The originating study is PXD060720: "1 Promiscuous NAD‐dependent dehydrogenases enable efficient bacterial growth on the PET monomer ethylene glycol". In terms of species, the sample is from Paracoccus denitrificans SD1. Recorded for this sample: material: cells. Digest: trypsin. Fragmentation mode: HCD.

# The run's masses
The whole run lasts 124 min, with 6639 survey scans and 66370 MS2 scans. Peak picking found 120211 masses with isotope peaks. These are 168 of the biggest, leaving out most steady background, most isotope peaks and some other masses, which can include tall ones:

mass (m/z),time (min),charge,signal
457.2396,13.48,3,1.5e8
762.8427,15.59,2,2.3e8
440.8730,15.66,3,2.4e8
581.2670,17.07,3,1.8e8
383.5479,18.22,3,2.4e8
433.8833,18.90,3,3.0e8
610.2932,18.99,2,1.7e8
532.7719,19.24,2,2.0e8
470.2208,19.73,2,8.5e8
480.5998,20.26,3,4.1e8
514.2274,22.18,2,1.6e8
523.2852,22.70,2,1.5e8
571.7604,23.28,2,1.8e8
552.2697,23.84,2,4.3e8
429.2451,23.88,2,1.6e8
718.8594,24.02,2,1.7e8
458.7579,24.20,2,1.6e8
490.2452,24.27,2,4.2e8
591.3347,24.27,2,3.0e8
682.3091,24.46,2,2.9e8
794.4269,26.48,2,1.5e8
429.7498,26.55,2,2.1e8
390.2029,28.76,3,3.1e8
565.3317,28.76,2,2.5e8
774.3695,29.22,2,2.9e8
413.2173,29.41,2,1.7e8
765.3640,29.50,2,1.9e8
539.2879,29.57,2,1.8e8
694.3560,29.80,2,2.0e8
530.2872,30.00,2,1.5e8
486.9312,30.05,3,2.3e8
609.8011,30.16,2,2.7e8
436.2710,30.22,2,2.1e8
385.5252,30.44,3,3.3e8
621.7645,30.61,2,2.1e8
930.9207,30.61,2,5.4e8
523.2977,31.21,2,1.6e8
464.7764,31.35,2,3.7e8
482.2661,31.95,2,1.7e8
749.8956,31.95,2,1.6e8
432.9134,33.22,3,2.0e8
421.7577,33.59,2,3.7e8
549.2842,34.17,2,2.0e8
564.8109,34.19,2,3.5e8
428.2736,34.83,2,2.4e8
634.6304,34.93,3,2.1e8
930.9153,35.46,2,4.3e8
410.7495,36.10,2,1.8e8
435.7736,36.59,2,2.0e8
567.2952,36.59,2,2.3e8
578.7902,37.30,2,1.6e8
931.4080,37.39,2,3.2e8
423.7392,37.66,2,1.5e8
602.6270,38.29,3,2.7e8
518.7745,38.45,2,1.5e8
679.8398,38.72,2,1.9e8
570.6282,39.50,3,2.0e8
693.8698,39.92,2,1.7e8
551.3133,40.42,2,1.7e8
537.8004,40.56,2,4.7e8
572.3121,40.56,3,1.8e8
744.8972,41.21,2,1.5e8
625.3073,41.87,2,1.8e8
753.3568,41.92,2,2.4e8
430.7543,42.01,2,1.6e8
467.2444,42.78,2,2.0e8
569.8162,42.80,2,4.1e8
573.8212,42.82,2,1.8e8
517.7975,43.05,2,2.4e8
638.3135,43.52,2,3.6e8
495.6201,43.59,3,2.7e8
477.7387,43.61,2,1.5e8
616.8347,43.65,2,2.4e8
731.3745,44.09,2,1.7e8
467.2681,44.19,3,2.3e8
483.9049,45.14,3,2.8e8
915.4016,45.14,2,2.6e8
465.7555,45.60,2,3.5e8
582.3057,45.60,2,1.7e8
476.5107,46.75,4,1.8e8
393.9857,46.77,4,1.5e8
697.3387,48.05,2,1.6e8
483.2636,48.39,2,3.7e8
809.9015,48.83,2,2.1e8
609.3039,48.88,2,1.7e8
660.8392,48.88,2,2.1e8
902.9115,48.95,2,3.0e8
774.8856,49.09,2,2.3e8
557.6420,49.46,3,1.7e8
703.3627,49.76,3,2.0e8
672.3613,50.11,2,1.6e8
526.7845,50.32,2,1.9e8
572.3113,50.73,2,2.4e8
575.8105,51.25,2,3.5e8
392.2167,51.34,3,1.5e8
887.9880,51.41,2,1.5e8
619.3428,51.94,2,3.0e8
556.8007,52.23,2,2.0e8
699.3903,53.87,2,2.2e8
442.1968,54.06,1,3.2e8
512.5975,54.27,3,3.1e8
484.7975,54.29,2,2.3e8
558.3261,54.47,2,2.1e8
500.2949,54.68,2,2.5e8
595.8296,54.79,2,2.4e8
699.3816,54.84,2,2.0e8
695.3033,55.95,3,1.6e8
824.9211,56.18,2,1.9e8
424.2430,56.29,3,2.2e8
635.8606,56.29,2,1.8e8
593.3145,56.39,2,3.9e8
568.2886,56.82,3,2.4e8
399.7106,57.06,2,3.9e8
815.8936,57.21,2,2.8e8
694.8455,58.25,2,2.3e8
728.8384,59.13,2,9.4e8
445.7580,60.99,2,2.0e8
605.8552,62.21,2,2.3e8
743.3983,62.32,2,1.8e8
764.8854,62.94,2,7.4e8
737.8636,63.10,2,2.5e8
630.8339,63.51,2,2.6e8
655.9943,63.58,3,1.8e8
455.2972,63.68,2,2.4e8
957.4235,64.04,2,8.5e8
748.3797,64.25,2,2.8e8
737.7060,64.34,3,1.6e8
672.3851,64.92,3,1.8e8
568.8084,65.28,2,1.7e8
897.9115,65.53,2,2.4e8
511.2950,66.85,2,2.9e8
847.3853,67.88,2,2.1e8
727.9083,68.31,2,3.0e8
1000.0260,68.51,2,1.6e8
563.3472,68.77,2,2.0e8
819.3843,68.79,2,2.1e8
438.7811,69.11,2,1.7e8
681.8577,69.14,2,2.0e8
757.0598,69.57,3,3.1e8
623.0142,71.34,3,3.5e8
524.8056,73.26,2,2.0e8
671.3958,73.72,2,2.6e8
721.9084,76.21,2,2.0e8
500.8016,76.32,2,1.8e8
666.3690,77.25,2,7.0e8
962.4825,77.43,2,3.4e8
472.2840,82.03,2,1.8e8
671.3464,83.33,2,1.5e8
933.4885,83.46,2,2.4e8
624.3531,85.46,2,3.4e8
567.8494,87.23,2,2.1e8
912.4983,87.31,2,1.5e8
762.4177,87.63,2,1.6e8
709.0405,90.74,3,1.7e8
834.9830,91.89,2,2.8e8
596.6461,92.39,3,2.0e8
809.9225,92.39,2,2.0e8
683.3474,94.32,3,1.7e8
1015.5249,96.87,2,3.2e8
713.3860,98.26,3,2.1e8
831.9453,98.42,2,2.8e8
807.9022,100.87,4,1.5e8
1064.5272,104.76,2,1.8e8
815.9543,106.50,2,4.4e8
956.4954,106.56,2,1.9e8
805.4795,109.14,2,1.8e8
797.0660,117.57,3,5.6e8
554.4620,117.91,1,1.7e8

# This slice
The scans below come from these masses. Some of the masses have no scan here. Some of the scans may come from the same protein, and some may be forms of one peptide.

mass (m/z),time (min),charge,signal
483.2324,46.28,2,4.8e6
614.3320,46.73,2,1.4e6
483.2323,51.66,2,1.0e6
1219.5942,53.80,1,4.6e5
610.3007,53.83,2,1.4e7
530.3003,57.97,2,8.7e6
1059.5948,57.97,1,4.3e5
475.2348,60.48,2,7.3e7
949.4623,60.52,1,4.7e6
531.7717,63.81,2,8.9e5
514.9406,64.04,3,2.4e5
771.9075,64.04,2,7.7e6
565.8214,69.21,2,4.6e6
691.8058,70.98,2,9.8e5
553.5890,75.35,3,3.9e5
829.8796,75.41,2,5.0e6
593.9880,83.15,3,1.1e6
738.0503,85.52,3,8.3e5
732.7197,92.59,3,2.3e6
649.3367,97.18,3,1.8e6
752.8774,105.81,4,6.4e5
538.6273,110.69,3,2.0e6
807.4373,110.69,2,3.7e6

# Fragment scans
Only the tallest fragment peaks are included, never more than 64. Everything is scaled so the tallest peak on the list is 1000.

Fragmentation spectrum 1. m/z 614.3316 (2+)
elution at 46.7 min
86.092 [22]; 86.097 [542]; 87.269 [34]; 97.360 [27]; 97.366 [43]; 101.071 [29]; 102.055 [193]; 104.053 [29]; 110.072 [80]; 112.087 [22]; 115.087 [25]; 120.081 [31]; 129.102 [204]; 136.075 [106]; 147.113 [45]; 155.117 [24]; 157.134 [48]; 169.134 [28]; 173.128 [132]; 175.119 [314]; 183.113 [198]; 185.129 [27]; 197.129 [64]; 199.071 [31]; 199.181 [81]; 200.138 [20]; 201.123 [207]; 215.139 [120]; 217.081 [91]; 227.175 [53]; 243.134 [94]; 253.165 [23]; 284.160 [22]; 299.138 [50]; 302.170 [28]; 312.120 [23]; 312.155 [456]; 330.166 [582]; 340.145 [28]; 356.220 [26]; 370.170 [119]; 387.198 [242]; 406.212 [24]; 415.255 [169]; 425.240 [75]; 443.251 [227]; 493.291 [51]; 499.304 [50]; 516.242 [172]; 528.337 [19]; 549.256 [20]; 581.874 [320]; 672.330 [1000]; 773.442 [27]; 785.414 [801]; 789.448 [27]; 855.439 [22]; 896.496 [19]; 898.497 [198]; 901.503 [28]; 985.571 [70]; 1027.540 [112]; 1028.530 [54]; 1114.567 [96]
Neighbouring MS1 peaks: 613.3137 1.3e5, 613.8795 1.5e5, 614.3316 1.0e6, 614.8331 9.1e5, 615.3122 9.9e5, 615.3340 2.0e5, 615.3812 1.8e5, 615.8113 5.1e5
Call: LSEIIGVEPDR (99%)
Peak annotations: 86.10 (immonium L/I) | 102.06 (immonium E) | 112.09 (immonium R-NH3) | 173.13 (a2) | 175.12 (y1) | 183.11 (b2-H2O) | 199.07 (SE-H2O internal) | 199.18 (II-CO internal) | 201.12 (b2) | 215.14 (EI-CO internal) | 217.08 (SE internal) | 227.18 (II internal) | 243.13 (EI internal) | 302.17 (a3) | 312.16 (b3-H2O) | 330.17 (b3) | 356.22 (EII internal) | 370.17 (y3-NH3) | 387.20 (y3) | 415.26 (a4) | 425.24 (b4-H2O) | 443.25 (b4) | 516.24 (y4) | 672.33 (y6) | 785.41 (y7) | 898.50 (y8) | 1027.54 (y9) | 1114.57 (y10)

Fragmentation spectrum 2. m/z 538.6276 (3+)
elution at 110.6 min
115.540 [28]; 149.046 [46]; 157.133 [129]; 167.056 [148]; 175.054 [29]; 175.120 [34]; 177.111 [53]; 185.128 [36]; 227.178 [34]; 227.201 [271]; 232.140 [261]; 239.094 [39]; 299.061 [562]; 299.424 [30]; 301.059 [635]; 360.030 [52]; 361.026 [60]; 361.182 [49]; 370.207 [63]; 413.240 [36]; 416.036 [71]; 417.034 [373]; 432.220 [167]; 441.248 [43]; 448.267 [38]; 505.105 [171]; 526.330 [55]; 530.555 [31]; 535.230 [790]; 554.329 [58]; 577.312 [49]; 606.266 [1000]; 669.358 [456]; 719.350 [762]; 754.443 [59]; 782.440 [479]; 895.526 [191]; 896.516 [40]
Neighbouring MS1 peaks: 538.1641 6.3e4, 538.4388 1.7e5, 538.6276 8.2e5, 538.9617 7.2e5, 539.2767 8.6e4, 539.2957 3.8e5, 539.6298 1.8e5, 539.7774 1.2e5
Call: LGAQALDLILACAEGR (90%)
Peak annotations: 157.13 (AL-CO internal) | 175.05 (AC internal) | 175.12 (y1) | 185.13 (AL internal) | 232.14 (y2) | 361.18 (y3) | 370.21 (b4) | 413.24 (ALDL internal) | 432.22 (y4) | 441.25 (b5) | 535.23 (y5) | 554.33 (b6) | 606.27 (y6) | 669.36 (b7) | 719.35 (y7) | 754.44 (a8) | 782.44 (b8) | 895.53 (b9)

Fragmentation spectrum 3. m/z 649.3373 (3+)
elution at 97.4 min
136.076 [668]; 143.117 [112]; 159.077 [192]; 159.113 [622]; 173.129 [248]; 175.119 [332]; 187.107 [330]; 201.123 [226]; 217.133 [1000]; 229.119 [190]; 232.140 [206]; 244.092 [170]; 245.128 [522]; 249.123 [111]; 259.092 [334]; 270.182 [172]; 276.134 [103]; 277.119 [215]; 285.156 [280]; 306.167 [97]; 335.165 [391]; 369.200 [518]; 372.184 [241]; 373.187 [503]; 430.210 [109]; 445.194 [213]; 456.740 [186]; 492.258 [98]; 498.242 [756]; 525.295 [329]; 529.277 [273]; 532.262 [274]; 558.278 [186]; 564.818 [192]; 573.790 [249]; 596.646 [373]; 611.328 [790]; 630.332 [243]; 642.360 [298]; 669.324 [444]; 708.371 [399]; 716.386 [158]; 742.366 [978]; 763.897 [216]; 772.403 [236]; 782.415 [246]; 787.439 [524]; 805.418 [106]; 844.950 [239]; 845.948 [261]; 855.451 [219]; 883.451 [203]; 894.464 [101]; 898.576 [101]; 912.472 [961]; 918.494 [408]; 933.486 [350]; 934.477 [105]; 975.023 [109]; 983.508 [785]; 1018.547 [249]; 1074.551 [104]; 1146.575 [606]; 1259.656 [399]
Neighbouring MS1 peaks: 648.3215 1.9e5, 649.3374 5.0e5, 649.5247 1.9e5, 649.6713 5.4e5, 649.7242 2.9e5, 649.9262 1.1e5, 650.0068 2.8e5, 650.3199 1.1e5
Call: GTPFQGVLYAGLMIEHGR (99%)
Peak annotations: 136.08 (immonium Y) | 159.08 (b2) | 175.12 (y1) | 217.13 (PF-CO internal) | 232.14 (y2) | 245.13 (PF internal) | 270.18 (GVL internal) | 276.13 (FQ internal) | 285.16 (QGV internal) | 306.17 (y5 2+) | 369.20 (y3) | 373.19 (PFQ internal) | 430.21 (PFQG internal) | 456.74 (y8 2+) | 492.26 (y9 2+) | 498.24 (y4) | 529.28 (PFQGV internal) | 573.79 (y10 2+) | 596.65 (y16 3+) | 611.33 (y5) | 630.33 (y11 2+) | 642.36 (PFQGVL internal) | 708.37 (y13 2+) | 742.37 (y6) | 763.90 (y14-NH3 2+) | 772.40 (y14 2+) | 782.42 (b8-H2O) | 845.95 (y15 2+) | 855.45 (y7) | 894.46 (y16 2+) | 912.47 (y8) | 983.51 (y9) | 1146.58 (y10) | 1259.66 (y11)

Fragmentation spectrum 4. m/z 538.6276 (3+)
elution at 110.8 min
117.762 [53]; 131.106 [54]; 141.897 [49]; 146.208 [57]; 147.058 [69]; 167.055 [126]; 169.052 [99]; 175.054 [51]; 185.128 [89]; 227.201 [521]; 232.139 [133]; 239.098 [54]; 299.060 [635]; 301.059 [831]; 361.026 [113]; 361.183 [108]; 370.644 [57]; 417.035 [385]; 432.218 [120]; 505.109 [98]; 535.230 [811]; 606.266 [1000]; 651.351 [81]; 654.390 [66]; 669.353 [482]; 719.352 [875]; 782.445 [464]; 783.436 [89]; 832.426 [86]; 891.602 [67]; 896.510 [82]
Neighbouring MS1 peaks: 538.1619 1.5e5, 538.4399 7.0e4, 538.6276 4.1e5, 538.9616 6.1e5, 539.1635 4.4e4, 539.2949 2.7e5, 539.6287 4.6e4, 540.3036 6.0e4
The same precursor as scan 2 and at about the same time. The peaks in common include that scan's b7, b8, y2, y3, y4, y5, y6 and y7.
Call: LGAQALDLILACAEGR (90%)
Peak annotations: 147.06 (AC-CO internal) | 175.05 (AC internal) | 185.13 (AL internal) | 232.14 (y2) | 361.18 (y3) | 432.22 (y4) | 535.23 (y5) | 606.27 (y6) | 651.35 (b7-H2O) | 669.35 (b7) | 719.35 (y7) | 782.45 (b8) | 832.43 (y8)

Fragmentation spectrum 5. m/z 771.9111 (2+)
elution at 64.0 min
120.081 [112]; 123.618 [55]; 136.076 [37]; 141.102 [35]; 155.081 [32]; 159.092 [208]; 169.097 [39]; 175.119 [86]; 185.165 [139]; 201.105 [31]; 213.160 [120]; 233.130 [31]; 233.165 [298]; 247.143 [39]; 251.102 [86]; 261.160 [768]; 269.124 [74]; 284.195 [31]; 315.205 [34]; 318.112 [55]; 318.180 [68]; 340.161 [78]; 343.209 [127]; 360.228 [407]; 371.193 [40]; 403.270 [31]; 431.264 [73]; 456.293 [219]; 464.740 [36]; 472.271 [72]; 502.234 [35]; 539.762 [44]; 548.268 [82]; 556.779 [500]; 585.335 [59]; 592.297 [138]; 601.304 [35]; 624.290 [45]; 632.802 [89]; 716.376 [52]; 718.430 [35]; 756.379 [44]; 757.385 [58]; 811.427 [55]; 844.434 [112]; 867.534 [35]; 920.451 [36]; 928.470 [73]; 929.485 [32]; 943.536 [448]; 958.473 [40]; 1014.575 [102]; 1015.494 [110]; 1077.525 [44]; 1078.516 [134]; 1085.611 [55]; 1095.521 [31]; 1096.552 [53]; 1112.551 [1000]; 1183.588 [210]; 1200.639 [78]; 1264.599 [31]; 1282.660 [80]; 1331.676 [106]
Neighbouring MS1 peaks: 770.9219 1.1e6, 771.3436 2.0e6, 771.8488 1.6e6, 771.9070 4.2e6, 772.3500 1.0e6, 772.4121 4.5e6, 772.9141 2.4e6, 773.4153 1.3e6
Call: LFVAPGNAGMEPLAR (98%)
Peak annotations: 120.08 (immonium F) | 141.10 (AP-CO internal) | 155.08 (PG internal) | 169.10 (AP internal) | 175.12 (y1) | 233.17 (a2) | 247.14 (FV internal) | 261.16 (b2) | 269.12 (PGN internal) | 318.11 (GME internal) | 318.18 (FVA internal) | 340.16 (APGN internal) | 360.23 (b3) | 403.27 (a4) | 431.26 (b4) | 456.29 (y4) | 548.27 (y11-NH3 2+) | 556.78 (y11 2+) | 585.34 (b6) | 592.30 (y12 2+) | 716.38 (y6) | 844.43 (y8) | 958.47 (b10) | 1015.49 (y10) | 1095.52 (y11-NH3) | 1112.55 (y11) | 1183.59 (y12) | 1282.66 (y13)

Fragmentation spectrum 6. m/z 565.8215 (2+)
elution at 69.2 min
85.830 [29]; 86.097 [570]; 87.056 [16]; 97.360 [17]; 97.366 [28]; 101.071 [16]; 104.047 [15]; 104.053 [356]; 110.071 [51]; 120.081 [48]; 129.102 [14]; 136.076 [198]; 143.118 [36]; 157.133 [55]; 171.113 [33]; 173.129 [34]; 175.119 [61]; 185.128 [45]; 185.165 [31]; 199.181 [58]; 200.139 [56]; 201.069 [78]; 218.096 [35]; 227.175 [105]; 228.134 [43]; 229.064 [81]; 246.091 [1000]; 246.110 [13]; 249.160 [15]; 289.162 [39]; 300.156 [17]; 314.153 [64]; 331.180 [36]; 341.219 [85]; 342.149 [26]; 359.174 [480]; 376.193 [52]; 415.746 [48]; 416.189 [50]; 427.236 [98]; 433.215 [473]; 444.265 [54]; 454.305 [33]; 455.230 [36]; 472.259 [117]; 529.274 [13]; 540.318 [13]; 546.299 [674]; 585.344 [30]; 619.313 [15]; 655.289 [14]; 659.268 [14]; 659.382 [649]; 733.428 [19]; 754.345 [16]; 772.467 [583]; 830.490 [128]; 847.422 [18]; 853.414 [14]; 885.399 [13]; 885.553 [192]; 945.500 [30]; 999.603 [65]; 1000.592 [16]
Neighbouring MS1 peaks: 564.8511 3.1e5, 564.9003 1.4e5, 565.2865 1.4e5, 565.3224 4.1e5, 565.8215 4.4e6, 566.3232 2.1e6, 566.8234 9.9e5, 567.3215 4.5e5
Call: MNILILGSGGR (99%)
Peak annotations: 86.10 (immonium L/I) | 87.06 (immonium N) | 104.05 (immonium M) | 143.12 (LG-CO internal) | 171.11 (LG internal) | 175.12 (y1) | 199.18 (IL-CO internal) | 200.14 (NI-CO internal) | 218.10 (a2) | 227.18 (IL internal) | 228.13 (NI internal) | 229.06 (b2-NH3) | 246.09 (b2) | 289.16 (y3) | 331.18 (a3) | 341.22 (NIL internal) | 342.15 (b3-NH3) | 359.17 (b3) | 376.19 (y4) | 416.19 (y5-NH3) | 433.22 (y5) | 444.27 (a4) | 454.31 (NILI internal) | 455.23 (b4-NH3) | 472.26 (b4) | 529.27 (y6-NH3) | 546.30 (y6) | 585.34 (b5) | 659.38 (y7) | 772.47 (y8) | 885.55 (y9) | 999.60 (y10)

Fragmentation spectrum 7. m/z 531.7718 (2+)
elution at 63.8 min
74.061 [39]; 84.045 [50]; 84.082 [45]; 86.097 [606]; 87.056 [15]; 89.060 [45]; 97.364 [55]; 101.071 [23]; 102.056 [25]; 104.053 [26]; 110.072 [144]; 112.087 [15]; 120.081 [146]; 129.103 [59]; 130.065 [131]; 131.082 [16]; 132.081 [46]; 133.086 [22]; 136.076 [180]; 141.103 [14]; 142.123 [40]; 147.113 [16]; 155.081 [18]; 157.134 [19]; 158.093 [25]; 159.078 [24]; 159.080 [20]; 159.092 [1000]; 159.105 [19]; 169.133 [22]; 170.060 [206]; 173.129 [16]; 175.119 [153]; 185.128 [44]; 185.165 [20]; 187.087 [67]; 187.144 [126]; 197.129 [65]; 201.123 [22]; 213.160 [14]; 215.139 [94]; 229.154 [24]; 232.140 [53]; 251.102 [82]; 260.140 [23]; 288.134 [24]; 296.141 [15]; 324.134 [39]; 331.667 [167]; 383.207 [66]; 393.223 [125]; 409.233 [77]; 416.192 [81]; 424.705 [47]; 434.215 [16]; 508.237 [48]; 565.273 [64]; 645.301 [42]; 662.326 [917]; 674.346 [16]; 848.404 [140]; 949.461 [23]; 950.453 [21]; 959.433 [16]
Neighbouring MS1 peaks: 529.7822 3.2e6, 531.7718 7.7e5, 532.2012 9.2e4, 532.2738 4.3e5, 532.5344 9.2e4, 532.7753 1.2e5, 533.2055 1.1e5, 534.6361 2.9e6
Call: LTWPGDFAR (99%)
Peak annotations: 74.06 (immonium T) | 86.10 (immonium L/I) | 112.09 (immonium R-NH3) | 120.08 (immonium F) | 155.08 (PG internal) | 158.09 (y1-NH3) | 159.09 (immonium W) | 175.12 (y1) | 187.14 (a2) | 197.13 (b2-H2O) | 215.14 (b2) | 260.14 (TW-CO internal) | 288.13 (TW internal) | 331.67 (y6 2+) | 383.21 (b3-H2O) | 393.22 (y3) | 416.19 (y7-NH3 2+) | 424.71 (y7 2+) | 565.27 (y5) | 645.30 (y6-NH3) | 662.33 (y6) | 848.40 (y7) | 949.46 (y8)

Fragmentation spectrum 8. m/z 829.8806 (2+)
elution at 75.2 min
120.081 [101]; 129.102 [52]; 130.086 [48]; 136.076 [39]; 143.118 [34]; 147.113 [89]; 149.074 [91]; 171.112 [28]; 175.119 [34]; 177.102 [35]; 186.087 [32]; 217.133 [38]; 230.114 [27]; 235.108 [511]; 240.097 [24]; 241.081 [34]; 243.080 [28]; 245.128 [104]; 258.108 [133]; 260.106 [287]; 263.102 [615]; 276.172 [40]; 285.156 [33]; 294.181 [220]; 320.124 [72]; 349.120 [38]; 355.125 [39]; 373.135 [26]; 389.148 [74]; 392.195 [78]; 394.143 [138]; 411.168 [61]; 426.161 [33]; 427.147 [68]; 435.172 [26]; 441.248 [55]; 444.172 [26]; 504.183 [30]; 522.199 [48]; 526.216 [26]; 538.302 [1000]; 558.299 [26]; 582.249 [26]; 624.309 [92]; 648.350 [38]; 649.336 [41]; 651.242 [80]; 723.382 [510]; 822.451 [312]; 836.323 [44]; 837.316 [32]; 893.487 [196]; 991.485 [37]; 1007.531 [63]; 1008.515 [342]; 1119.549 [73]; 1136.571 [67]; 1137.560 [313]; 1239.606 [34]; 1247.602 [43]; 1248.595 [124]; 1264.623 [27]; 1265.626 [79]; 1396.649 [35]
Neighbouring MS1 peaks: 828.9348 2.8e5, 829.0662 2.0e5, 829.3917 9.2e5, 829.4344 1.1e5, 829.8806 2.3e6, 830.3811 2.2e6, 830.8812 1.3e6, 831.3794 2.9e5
Call: DFMQEN[+0.9840]AVGQPFFK (99%)
Peak annotations: 120.08 (immonium F) | 129.10 (y1-H2O) | 130.09 (y1-NH3) | 143.12 (AV-CO internal) | 147.11 (y1) | 171.11 (AV internal) | 186.09 (GQ internal) | 217.13 (PF-CO internal) | 230.11 (QE-CO internal) | 235.11 (a2) | 240.10 (QE-H2O internal) | 245.13 (PF internal) | 258.11 (QE internal) | 260.11 (MQ internal) | 263.10 (b2) | 276.17 (y2-H2O) | 285.16 (VGQ internal) | 294.18 (y2) | 355.13 (QEN[+0.9840]-H2O internal) | 373.14 (QEN[+0.9840] internal) | 389.15 (MQE internal) | 392.20 (PFF internal) | 394.14 (b3) | 441.25 (y3) | 444.17 (QEN[+0.9840]A internal) | 522.20 (b4) | 538.30 (y4) | 624.31 (y11-H2O 2+) | 649.34 (y5-NH3) | 651.24 (b5) | 723.38 (y6) | 822.45 (y7) | 837.32 (b7) | 893.49 (y8) | 991.49 (y9-NH3) | 1008.52 (y9) | 1119.55 (y10-H2O) | 1137.56 (y10) | 1247.60 (y11-H2O) | 1248.60 (y11-NH3) | 1265.63 (y11) | 1396.65 (y12)

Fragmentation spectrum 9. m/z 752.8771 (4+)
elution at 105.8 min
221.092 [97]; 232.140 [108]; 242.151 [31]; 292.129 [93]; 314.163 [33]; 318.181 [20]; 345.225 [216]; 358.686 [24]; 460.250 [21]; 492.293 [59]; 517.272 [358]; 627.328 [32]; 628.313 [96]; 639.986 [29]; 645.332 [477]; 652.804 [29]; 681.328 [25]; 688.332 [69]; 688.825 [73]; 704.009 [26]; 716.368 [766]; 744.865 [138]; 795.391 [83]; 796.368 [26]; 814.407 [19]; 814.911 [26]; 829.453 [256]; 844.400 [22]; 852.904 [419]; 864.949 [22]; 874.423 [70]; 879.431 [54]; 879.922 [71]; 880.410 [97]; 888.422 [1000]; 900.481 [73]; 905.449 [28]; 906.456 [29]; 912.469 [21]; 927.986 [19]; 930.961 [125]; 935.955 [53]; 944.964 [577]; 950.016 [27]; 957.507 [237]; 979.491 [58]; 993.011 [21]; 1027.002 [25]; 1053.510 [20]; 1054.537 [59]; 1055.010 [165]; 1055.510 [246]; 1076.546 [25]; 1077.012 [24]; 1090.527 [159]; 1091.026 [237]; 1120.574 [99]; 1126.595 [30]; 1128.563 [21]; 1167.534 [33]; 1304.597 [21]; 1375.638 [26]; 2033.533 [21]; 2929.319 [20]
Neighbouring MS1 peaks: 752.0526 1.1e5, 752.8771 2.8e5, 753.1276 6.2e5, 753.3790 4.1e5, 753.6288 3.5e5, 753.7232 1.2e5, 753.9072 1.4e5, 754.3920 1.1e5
Call: ALLGHSDADVGMHALTDAIYGALAQGDIGR (99%)
Peak annotations: 221.09 (YG internal) | 232.14 (y2) | 242.15 (GAL internal) | 292.13 (YGA internal) | 314.16 (y6-H2O 2+) | 345.23 (y3) | 358.69 (y7 2+) | 460.25 (y4) | 492.29 (b5) | 517.27 (y5) | 627.33 (y6-H2O) | 628.31 (y6-NH3) | 645.33 (y6) | 652.80 (b13 2+) | 688.33 (b14 2+) | 716.37 (y7) | 744.87 (b15 2+) | 795.39 (b16 2+) | 829.45 (y8) | 852.90 (b17 2+) | 880.41 (b9) | 888.42 (b18 2+) | 900.48 (y9) | 912.47 (y18-H2O 2+) | 935.96 (b19-H2O 2+) | 944.96 (b19 2+) | 957.51 (y10) | 979.49 (b10) | 1055.01 (b21 2+) | 1055.51 (b21 2+ isotope) | 1090.53 (b22 2+) | 1091.03 (b22 2+ isotope) | 1120.57 (y11) | 1167.53 (b12) | 1304.60 (b13) | 1375.64 (b14)

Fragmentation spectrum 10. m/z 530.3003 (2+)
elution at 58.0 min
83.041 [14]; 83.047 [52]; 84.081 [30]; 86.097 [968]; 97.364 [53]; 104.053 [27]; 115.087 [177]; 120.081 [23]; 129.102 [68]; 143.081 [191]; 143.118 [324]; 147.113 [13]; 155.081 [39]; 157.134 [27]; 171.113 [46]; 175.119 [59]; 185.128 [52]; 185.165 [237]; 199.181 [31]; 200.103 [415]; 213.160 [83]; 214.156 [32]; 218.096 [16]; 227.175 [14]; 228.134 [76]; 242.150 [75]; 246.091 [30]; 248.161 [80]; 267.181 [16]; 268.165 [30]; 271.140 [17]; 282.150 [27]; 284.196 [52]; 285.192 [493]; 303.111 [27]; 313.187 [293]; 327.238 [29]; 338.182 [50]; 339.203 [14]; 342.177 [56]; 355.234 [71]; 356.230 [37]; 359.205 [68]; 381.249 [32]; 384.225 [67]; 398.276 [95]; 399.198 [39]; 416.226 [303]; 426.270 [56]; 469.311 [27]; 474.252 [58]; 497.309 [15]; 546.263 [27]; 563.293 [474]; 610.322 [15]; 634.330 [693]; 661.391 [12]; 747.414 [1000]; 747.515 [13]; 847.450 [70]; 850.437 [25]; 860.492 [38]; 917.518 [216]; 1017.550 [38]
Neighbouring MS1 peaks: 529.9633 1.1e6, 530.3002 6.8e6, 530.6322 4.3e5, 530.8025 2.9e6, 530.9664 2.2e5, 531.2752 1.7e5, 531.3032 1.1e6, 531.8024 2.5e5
Call: AAGILAFGPSR (99%)
Peak annotations: 86.10 (immonium L/I) | 115.09 (a2) | 120.08 (immonium F) | 143.08 (b2) | 143.12 (GI-CO internal) | 155.08 (GP internal) | 157.13 (LA-CO internal) | 171.11 (GI internal) | 175.12 (y1) | 185.13 (LA internal) | 199.18 (IL-CO internal) | 200.10 (b3) | 227.18 (IL internal) | 242.15 (AGI internal) | 282.15 (y5 2+) | 284.20 (GIL internal) | 285.19 (a4) | 313.19 (b4) | 342.18 (y3-NH3) | 355.23 (AGIL internal) | 359.21 (y3) | 398.28 (a5) | 399.20 (y4-NH3) | 416.23 (y4) | 426.27 (b5) | 469.31 (a6) | 497.31 (b6) | 546.26 (y5-NH3) | 563.29 (y5) | 634.33 (y6) | 747.41 (y7) | 860.49 (y8) | 917.52 (y9)

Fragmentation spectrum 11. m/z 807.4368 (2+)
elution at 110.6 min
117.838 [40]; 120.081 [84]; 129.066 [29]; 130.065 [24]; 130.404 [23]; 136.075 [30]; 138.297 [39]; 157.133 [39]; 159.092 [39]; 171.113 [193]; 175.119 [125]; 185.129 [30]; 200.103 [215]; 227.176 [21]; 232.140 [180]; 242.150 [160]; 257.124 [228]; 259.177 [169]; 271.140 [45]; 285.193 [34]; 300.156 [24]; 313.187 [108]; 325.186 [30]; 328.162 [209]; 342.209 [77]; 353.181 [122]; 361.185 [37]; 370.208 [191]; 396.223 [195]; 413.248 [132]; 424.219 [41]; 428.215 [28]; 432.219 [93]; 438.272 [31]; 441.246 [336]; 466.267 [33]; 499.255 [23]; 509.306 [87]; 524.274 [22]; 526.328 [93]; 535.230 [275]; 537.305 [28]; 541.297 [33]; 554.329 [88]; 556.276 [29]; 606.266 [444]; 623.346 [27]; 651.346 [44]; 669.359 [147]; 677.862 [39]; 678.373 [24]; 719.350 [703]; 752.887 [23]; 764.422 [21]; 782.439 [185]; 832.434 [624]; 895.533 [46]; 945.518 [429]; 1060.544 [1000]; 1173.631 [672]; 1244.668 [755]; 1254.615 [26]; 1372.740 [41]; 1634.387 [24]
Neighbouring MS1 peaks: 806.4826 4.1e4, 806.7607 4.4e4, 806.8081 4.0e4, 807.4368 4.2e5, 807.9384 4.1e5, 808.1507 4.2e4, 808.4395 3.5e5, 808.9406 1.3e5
The same neutral mass as scan 2, at another charge and at about the same time. Shared peaks include that scan's b9, y1, y2, y3, y4, y5, y6 and y7.
Call: LGAQALDLILACAEGR (90%)
Peak annotations: 129.07 (GA internal) | 157.13 (AL-CO internal) | 171.11 (b2) | 175.12 (y1) | 185.13 (AL internal) | 200.10 (AQ internal) | 227.18 (LI internal) | 232.14 (y2) | 242.15 (b3) | 257.12 (GAQ internal) | 271.14 (AQA internal) | 300.16 (ALD internal) | 313.19 (QAL internal) | 328.16 (GAQA internal) | 353.18 (b4-NH3) | 361.19 (y3) | 370.21 (b4) | 413.25 (a5) | 424.22 (b5-NH3) | 428.22 (QALD internal) | 432.22 (y4) | 441.25 (b5) | 535.23 (y5) | 537.31 (b6-NH3) | 554.33 (b6) | 606.27 (y6) | 651.35 (b7-H2O) | 669.36 (b7) | 677.86 (y13-H2O 2+) | 719.35 (y7) | 782.44 (b8) | 832.43 (y8) | 895.53 (b9) | 945.52 (y9) | 1060.54 (y10) | 1173.63 (y11) | 1244.67 (y12)

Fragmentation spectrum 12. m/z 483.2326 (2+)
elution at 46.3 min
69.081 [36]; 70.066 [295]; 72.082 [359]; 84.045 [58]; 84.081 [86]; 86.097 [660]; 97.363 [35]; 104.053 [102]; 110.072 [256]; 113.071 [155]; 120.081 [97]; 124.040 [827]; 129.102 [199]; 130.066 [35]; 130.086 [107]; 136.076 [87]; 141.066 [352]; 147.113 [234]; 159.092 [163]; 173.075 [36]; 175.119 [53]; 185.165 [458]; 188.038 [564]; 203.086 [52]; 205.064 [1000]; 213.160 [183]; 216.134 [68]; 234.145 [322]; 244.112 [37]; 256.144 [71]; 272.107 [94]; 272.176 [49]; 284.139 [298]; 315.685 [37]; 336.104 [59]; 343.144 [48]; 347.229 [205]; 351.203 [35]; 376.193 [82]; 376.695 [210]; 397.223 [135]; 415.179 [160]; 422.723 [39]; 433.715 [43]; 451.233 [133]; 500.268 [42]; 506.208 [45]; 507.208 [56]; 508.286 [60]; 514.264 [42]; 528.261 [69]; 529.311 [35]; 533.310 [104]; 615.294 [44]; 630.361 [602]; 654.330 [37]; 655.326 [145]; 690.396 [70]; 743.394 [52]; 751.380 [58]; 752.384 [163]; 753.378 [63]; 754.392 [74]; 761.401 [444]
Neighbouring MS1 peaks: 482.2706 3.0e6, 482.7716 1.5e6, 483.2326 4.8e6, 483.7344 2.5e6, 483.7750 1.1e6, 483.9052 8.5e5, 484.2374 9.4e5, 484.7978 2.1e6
Call: GM[+15.9949]MPWISK (99%)
Peak annotations: 70.07 (immonium P) | 84.08 (immonium K-NH3) | 86.10 (immonium L/I) | 104.05 (immonium M) | 129.10 (y1-H2O) | 130.09 (y1-NH3) | 141.07 (b2-CH4SO) | 147.11 (y1) | 159.09 (immonium W) | 205.06 (b2) | 216.13 (y2-H2O) | 234.15 (y2) | 256.14 (PW-CO internal) | 272.11 (b3-CH4SO) | 284.14 (PW internal) | 315.69 (y5 2+) | 336.10 (b3) | 347.23 (y3) | 397.22 (PWI internal) | 415.18 (MPW internal) | 451.23 (p-CH4SO 2+) | 528.26 (MPWI internal) | 533.31 (y4) | 630.36 (y5) | 743.39 (y6-H2O) | 761.40 (y6)

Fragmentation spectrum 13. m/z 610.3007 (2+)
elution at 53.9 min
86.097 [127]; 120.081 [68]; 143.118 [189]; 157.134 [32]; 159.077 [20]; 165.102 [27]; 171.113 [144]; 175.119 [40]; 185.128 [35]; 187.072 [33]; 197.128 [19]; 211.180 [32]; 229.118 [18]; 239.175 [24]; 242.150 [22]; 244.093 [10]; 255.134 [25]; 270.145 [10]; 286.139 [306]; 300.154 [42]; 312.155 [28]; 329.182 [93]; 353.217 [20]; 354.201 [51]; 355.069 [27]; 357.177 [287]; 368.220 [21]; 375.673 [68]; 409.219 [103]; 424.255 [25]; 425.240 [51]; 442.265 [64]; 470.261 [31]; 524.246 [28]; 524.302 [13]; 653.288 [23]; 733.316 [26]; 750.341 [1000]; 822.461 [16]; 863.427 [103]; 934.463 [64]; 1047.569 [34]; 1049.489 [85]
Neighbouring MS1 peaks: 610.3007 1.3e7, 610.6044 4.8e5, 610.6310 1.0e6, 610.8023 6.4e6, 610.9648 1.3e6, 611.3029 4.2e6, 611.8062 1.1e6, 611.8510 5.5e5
Call: GLDALPEDSFR (99%)
Peak annotations: 86.10 (immonium L/I) | 120.08 (immonium F) | 143.12 (a2) | 157.13 (AL-CO internal) | 159.08 (DA-CO internal) | 171.11 (b2) | 175.12 (y1) | 185.13 (AL internal) | 187.07 (DA internal) | 229.12 (LD internal) | 286.14 (b3) | 300.15 (LDA internal) | 329.18 (a4) | 357.18 (b4) | 375.67 (y6 2+) | 409.22 (y3) | 442.27 (a5) | 470.26 (b5) | 524.25 (y4) | 653.29 (y5) | 733.32 (y6-NH3) | 750.34 (y6) | 863.43 (y7) | 934.46 (y8) | 1049.49 (y9)

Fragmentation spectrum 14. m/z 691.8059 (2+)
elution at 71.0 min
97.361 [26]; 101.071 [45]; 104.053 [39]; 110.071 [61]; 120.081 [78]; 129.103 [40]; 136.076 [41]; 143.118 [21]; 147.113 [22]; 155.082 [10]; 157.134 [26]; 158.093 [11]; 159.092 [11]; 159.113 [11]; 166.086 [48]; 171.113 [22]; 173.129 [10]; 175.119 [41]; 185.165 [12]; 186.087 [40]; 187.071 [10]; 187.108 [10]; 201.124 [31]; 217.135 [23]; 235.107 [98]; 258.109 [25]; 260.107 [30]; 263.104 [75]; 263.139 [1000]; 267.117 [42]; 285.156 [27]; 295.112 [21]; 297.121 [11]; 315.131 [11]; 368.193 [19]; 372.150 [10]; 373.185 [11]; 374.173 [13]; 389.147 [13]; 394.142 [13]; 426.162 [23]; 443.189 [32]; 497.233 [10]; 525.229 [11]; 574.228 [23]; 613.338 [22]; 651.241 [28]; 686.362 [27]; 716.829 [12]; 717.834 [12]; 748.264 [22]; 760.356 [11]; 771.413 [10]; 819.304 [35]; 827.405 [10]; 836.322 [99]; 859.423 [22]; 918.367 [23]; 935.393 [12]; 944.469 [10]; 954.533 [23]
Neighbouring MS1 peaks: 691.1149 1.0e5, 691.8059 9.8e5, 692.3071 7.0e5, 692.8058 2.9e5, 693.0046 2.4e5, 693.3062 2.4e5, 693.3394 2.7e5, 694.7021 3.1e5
Against scan 8, this peptide measures about 276.15 Da lighter. Recurring here: that scan's b2, b3 and b5.
Call: DFMQENAVGQPF (99%)
Peak annotations: 101.07 (immonium Q) | 104.05 (immonium M) | 120.08 (immonium F) | 143.12 (AV-CO internal) | 158.09 (NA-CO internal) | 166.09 (y1) | 171.11 (AV internal) | 186.09 (NA internal) | 235.11 (a2) | 258.11 (QE internal) | 260.11 (MQ internal) | 263.10 (b2) | 263.14 (y2) | 285.16 (NAV internal) | 297.12 (ENA-H2O internal) | 315.13 (ENA internal) | 372.15 (QEN internal) | 373.19 (y3-H2O) | 374.17 (y3-NH3) | 389.15 (MQE internal) | 394.14 (b3) | 443.19 (QENA internal) | 651.24 (b5) | 748.26 (b6-NH3) | 819.30 (b7-NH3) | 836.32 (b7) | 918.37 (b8-NH3) | 935.39 (b8)

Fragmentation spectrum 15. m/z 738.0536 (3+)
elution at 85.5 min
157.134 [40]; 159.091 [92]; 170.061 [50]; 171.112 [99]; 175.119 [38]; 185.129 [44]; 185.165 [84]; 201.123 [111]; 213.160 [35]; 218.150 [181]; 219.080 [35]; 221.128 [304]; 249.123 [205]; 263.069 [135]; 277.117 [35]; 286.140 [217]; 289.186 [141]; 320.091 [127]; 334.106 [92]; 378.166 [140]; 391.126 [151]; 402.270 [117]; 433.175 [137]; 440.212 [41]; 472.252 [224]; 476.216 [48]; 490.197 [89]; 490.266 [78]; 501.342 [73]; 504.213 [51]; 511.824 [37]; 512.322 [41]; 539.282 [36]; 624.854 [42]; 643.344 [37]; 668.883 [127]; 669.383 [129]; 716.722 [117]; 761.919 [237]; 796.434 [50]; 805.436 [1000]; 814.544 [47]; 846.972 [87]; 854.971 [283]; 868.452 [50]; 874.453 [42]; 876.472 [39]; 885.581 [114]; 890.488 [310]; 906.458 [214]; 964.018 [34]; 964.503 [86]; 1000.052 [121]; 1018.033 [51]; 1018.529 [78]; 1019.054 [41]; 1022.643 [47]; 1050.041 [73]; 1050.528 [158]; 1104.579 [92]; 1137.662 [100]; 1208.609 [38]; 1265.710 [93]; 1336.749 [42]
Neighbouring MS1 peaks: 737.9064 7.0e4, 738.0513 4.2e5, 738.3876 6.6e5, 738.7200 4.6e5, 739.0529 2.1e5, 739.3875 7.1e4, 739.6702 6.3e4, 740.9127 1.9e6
Call: LGDM[+15.9949]AVSWAQDHALTVVLAAK (99%)
Peak annotations: 157.13 (AL-CO internal) | 159.09 (immonium W) | 171.11 (b2) | 185.13 (AL internal) | 185.17 (VL-CO internal) | 201.12 (y2-NH3) | 213.16 (VL internal) | 218.15 (y2) | 219.08 (M[+15.9949]A internal) | 263.07 (DM[+15.9949] internal) | 286.14 (b3) | 289.19 (y3) | 320.09 (GDM[+15.9949] internal) | 334.11 (DM[+15.9949]A internal) | 391.13 (GDM[+15.9949]A internal) | 402.27 (y4) | 433.18 (b4) | 440.21 (b5-CH4SO) | 476.22 (a5) | 501.34 (y5) | 504.21 (b5) | 511.82 (y10 2+) | 512.32 (y10 2+ isotope) | 539.28 (b6-CH4SO) | 624.85 (y12-NH3 2+) | 668.88 (y13 2+) | 669.38 (y13 2+ isotope) | 716.72 (p-CH4SO 3+) | 761.92 (y14 2+) | 796.43 (y15-H2O 2+) | 805.44 (y15 2+) | 814.54 (y8) | 854.97 (y16 2+) | 885.58 (y9) | 890.49 (y17 2+) | 964.02 (y18 2+) | 1018.03 (y20-CH4SO 2+) | 1018.53 (y20-CH4SO 2+ isotope) | 1022.64 (y10) | 1050.04 (y20 2+) | 1137.66 (y11) | 1265.71 (y12) | 1336.75 (y13)

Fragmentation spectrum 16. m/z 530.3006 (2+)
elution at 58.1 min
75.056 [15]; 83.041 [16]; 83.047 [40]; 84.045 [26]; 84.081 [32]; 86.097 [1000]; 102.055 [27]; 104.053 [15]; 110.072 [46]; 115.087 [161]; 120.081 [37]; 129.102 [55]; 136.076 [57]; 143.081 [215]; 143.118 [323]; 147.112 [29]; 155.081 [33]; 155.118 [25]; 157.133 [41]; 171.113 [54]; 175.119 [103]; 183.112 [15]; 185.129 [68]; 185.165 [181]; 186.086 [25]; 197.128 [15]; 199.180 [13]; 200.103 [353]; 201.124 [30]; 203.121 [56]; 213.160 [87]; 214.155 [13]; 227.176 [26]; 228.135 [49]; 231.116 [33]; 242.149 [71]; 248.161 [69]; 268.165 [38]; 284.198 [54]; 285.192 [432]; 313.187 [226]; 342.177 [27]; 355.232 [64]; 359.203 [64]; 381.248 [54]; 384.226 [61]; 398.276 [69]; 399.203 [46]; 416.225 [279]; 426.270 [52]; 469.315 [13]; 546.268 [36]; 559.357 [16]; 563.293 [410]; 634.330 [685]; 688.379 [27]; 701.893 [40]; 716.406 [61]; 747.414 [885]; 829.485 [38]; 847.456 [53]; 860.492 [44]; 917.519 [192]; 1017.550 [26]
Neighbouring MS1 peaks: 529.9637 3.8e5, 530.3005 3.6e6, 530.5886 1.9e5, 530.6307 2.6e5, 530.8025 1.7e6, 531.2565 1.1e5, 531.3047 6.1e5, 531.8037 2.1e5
Same precursor as scan 10 and at about the same time. Recurring here: that scan's y1, y3, y4, y5, y6, y7, y8 and y9.
Call: AAGILAFGPSR (99%)
Peak annotations: 86.10 (immonium L/I) | 115.09 (a2) | 120.08 (immonium F) | 143.08 (b2) | 143.12 (GI-CO internal) | 155.08 (GP internal) | 157.13 (LA-CO internal) | 171.11 (GI internal) | 175.12 (y1) | 185.13 (LA internal) | 199.18 (IL-CO internal) | 200.10 (b3) | 227.18 (IL internal) | 242.15 (AGI internal) | 284.20 (GIL internal) | 285.19 (a4) | 313.19 (b4) | 342.18 (y3-NH3) | 355.23 (AGIL internal) | 359.20 (y3) | 398.28 (a5) | 399.20 (y4-NH3) | 416.23 (y4) | 426.27 (b5) | 546.27 (y5-NH3) | 563.29 (y5) | 634.33 (y6) | 747.41 (y7) | 860.49 (y8) | 917.52 (y9)

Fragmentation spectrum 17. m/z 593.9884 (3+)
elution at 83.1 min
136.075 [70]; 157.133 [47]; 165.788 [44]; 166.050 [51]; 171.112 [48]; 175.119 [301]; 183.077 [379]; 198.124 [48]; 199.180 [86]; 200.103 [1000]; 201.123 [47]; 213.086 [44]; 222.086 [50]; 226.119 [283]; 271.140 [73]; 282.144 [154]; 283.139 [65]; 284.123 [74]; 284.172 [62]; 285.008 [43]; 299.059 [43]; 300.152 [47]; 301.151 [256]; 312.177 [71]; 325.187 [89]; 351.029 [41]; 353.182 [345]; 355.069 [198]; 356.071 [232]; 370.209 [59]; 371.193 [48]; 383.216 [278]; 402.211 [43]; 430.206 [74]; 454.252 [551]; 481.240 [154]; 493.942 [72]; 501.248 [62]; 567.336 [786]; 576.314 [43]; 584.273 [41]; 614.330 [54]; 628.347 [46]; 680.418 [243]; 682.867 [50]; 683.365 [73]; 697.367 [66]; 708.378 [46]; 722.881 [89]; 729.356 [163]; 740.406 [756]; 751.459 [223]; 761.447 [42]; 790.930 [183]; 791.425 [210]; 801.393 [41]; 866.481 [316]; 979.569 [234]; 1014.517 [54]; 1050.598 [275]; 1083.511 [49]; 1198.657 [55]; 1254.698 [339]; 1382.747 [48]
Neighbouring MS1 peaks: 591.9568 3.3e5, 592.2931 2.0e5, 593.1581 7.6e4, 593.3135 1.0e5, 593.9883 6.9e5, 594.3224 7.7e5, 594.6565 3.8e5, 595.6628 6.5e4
Call: AQTPQGFALDAILAAHR (99%)
Peak annotations: 175.12 (y1) | 183.08 (b2-NH3) | 198.12 (PQ-CO internal) | 200.10 (b2) | 226.12 (PQ internal) | 283.14 (b3-H2O) | 284.12 (b3-NH3) | 284.17 (y5 2+) | 301.15 (b3) | 312.18 (y2) | 371.19 (ALDA internal) | 383.22 (y3) | 430.21 (PQGF internal) | 454.25 (y4) | 493.94 (y14 3+) | 501.25 (PQGFA internal) | 567.34 (y5) | 614.33 (PQGFAL internal) | 680.42 (y6) | 682.87 (y13-H2O 2+) | 683.37 (y13-NH3 2+) | 740.41 (y14 2+) | 751.46 (y7) | 790.93 (y15 2+) | 791.43 (y15 2+ isotope) | 801.39 (b8) | 866.48 (y8) | 979.57 (y9) | 1050.60 (y10) | 1083.51 (b11-NH3) | 1254.70 (y12) | 1382.75 (y13)

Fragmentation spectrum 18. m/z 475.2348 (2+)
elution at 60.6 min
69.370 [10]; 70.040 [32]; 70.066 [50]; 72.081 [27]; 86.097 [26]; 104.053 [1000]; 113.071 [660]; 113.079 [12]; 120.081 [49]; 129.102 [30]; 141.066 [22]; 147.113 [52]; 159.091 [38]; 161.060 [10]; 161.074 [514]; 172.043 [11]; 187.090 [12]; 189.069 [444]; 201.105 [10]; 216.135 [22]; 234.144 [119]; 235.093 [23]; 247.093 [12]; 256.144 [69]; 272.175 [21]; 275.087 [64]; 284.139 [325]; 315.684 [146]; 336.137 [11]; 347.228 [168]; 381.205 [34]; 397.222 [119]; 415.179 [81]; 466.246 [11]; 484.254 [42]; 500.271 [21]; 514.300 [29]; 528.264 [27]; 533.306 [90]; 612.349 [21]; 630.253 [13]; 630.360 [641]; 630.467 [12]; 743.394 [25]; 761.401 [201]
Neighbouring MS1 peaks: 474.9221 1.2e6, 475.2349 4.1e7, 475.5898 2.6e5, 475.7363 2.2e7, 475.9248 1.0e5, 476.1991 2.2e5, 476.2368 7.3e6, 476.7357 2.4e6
Relative to scan 12, the neutral mass is about 16.00 Da lighter. Recurring here: that scan's y1, y2, y3, y4, y5, y5 2+ and y6. Moved by the same mass: scan 12's b2 to 189.07.
Call: GMMPWISK (99%)
Peak annotations: 70.07 (immonium P) | 86.10 (immonium L/I) | 104.05 (immonium M) | 129.10 (y1-H2O) | 147.11 (y1) | 159.09 (immonium W) | 161.07 (a2) | 189.07 (b2) | 216.14 (y2-H2O) | 234.14 (y2) | 256.14 (PW-CO internal) | 284.14 (PW internal) | 315.68 (y5 2+) | 347.23 (y3) | 381.21 (y6 2+) | 397.22 (PWI internal) | 415.18 (MPW internal) | 484.25 (PWIS internal) | 528.26 (MPWI internal) | 533.31 (y4) | 612.35 (y5-H2O) | 630.36 (y5) | 743.39 (y6-H2O) | 761.40 (y6)

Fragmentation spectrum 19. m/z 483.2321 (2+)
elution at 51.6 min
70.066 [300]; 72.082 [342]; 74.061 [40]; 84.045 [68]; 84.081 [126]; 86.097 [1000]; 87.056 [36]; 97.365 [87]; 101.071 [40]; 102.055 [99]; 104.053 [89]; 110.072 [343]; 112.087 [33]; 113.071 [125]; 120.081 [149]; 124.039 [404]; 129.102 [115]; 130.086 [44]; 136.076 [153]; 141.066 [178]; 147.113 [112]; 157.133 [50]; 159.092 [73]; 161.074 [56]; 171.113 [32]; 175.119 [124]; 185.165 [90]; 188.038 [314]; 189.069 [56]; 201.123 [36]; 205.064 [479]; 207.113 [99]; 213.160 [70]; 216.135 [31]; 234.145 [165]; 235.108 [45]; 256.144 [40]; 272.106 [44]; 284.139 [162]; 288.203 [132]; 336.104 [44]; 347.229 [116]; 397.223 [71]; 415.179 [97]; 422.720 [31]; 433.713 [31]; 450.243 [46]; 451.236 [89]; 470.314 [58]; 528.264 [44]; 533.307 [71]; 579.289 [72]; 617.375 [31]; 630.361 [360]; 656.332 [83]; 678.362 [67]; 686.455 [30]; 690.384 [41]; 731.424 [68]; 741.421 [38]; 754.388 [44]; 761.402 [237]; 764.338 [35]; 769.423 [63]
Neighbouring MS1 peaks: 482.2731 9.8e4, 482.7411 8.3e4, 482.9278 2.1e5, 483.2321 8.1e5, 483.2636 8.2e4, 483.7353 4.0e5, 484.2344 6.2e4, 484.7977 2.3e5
Same precursor as scan 12, but 5 min later. The peaks in common include that scan's b2, b3, y1, y2, y3, y4, y5 and y6.
Call: GM[+15.9949]MPWISK (99%)
Peak annotations: 70.07 (immonium P) | 84.08 (immonium K-NH3) | 86.10 (immonium L/I) | 104.05 (immonium M) | 129.10 (y1-H2O) | 130.09 (y1-NH3) | 141.07 (b2-CH4SO) | 147.11 (y1) | 159.09 (immonium W) | 205.06 (b2) | 216.14 (y2-H2O) | 234.15 (y2) | 272.11 (b3-CH4SO) | 336.10 (b3) | 347.23 (y3) | 397.22 (PWI internal) | 415.18 (MPW internal) | 451.24 (p-CH4SO 2+) | 528.26 (MPWI internal) | 533.31 (y4) | 630.36 (y5) | 761.40 (y6)

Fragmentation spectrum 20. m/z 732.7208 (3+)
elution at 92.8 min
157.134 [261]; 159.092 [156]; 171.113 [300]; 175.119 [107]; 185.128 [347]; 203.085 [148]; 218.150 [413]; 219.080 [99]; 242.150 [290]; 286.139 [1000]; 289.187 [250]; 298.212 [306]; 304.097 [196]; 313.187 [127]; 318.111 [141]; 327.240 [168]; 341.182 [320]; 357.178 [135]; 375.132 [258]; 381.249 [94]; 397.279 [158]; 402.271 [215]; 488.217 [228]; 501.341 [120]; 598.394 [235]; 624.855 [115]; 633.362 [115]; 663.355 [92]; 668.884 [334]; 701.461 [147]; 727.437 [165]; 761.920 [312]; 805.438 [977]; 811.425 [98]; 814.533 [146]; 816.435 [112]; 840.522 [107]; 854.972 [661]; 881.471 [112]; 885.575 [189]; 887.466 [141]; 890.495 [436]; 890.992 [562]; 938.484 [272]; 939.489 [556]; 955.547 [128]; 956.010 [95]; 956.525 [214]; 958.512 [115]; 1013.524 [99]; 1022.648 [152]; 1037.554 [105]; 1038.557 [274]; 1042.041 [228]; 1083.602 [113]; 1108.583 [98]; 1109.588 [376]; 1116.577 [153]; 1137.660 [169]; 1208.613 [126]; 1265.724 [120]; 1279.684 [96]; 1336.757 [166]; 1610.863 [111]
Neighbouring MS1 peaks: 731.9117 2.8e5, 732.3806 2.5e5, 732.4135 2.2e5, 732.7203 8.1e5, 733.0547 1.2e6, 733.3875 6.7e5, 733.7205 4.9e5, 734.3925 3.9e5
Relative to scan 15, this peptide measures about 16.00 Da lighter. Shared peaks include that scan's y11, y12, y13, y13 2+, y14 2+, y15 2+, y16 2+ and y17 2+. Shifted by that mass, divided by the ion's charge: that scan's b5 to 488.22, y18 2+ to 956.01, y20 2+ to 1042.04.
Call: LGDMAVSWAQDHALTVVLAAK (99%)
Peak annotations: 157.13 (AL-CO internal) | 159.09 (immonium W) | 171.11 (b2) | 185.13 (AL internal) | 203.09 (MA internal) | 218.15 (y2) | 286.14 (b3) | 289.19 (y3) | 304.10 (GDM internal) | 318.11 (DMA internal) | 375.13 (GDMA internal) | 402.27 (y4) | 488.22 (b5) | 501.34 (y5) | 624.86 (y12-NH3 2+) | 633.36 (y12 2+) | 668.88 (y13 2+) | 701.46 (y7) | 761.92 (y14 2+) | 805.44 (y15 2+) | 814.53 (y8) | 854.97 (y16 2+) | 885.58 (y9) | 890.50 (y17 2+) | 890.99 (y17 2+ isotope) | 956.01 (y18 2+) | 1013.52 (y19 2+) | 1042.04 (y20 2+) | 1137.66 (y11) | 1265.72 (y12) | 1336.76 (y13)

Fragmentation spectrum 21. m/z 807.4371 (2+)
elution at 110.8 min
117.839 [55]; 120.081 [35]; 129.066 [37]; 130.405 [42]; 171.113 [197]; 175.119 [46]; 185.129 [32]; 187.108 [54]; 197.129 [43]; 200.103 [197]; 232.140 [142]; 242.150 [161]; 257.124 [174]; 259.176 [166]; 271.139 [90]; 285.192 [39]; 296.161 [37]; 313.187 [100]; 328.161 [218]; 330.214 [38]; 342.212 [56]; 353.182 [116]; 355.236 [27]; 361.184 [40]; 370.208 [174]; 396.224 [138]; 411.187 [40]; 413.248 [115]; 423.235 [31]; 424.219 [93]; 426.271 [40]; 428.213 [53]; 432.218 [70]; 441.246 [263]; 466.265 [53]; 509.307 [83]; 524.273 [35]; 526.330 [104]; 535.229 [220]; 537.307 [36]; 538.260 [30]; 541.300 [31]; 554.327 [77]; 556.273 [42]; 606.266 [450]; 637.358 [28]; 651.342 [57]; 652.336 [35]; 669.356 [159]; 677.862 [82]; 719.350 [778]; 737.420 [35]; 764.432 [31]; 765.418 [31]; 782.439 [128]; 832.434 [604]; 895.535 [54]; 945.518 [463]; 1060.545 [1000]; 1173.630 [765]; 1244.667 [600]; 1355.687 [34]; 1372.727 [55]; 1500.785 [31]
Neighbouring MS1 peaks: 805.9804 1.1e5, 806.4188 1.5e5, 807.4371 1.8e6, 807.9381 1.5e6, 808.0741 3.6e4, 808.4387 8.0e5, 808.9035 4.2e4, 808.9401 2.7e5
The same precursor as scan 11 and at about the same time. Shared peaks include that scan's y5, y6, y7, y8, y9, y10, y11 and y12.
Call: LGAQALDLILACAEGR (90%)
Peak annotations: 129.07 (GA internal) | 171.11 (b2) | 175.12 (y1) | 185.13 (AL internal) | 200.10 (AQ internal) | 232.14 (y2) | 242.15 (b3) | 257.12 (GAQ internal) | 271.14 (AQA internal) | 313.19 (QAL internal) | 328.16 (GAQA internal) | 342.21 (a4) | 353.18 (b4-NH3) | 361.18 (y3) | 370.21 (b4) | 413.25 (a5) | 423.24 (b5-H2O) | 424.22 (b5-NH3) | 428.21 (QALD internal) | 432.22 (y4) | 441.25 (b5) | 535.23 (y5) | 537.31 (b6-NH3) | 554.33 (b6) | 606.27 (y6) | 651.34 (b7-H2O) | 669.36 (b7) | 677.86 (y13-H2O 2+) | 719.35 (y7) | 764.43 (b8-H2O) | 765.42 (b8-NH3) | 782.44 (b8) | 832.43 (y8) | 945.52 (y9) | 1060.55 (y10) | 1173.63 (y11) | 1244.67 (y12) | 1355.69 (y13-NH3) | 1372.73 (y13) | 1500.79 (y15)

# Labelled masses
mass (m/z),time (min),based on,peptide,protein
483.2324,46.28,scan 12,GM[+15.9949]MPWISK,ilvC
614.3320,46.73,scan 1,LSEIIGVEPDR,ispDF
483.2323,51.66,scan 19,GM[+15.9949]MPWISK,ilvC
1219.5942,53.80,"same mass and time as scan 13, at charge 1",GLDALPEDSFR,purD
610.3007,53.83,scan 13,GLDALPEDSFR,purD
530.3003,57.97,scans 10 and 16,AAGILAFGPSR,purD
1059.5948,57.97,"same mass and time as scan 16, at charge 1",AAGILAFGPSR,purD
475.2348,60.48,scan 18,GMMPWISK,ilvC
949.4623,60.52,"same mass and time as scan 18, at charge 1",GMMPWISK,ilvC
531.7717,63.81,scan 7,LTWPGDFAR,ispDF
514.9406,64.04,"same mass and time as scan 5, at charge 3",LFVAPGNAGMEPLAR,purD
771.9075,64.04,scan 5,LFVAPGNAGMEPLAR,purD
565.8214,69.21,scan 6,MNILILGSGGR,purD
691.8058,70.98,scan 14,DFMQENAVGQPF,ilvC
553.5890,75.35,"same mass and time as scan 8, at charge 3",DFMQEN[+0.9840]AVGQPFFK,ilvC
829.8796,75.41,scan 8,DFMQEN[+0.9840]AVGQPFFK,ilvC
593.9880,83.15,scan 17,AQTPQGFALDAILAAHR,ispDF
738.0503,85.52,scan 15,LGDM[+15.9949]AVSWAQDHALTVVLAAK,purD
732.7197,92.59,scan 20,LGDMAVSWAQDHALTVVLAAK,purD
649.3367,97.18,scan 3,GTPFQGVLYAGLMIEHGR,purD
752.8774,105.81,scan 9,ALLGHSDADVGMHALTDAIYGALAQGDIGR,ispDF
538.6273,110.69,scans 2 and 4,LGAQALDLILACAEGR,purD
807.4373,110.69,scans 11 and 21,LGAQALDLILACAEGR,purD

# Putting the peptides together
- Scans 1, 7, 9 and 17: 4 peptides of Bifunctional enzyme IspD/IspF (ispDF, A1B890). These scans cover residues 157-173, 205-213, 253-282 and 339-349 of its 380 residues.
- Scans 2, 3, 4, 5, 6, 10, 11, 13, 15, 16, 20 and 21: 7 peptides of Phosphoribosylamine--glycine ligase (purD, A1B9A1). These scans cover residues 1-11, 28-42, 84-94, 260-277, 299-335 and 349-359 of its 420 residues.
- Scans 8, 12, 14, 18 and 19: 3 peptides of Ketol-acid reductoisomerase (NADP(+)) (ilvC, A1B2W3). These scans cover residues 291-304 and 324-331 of its 340 residues.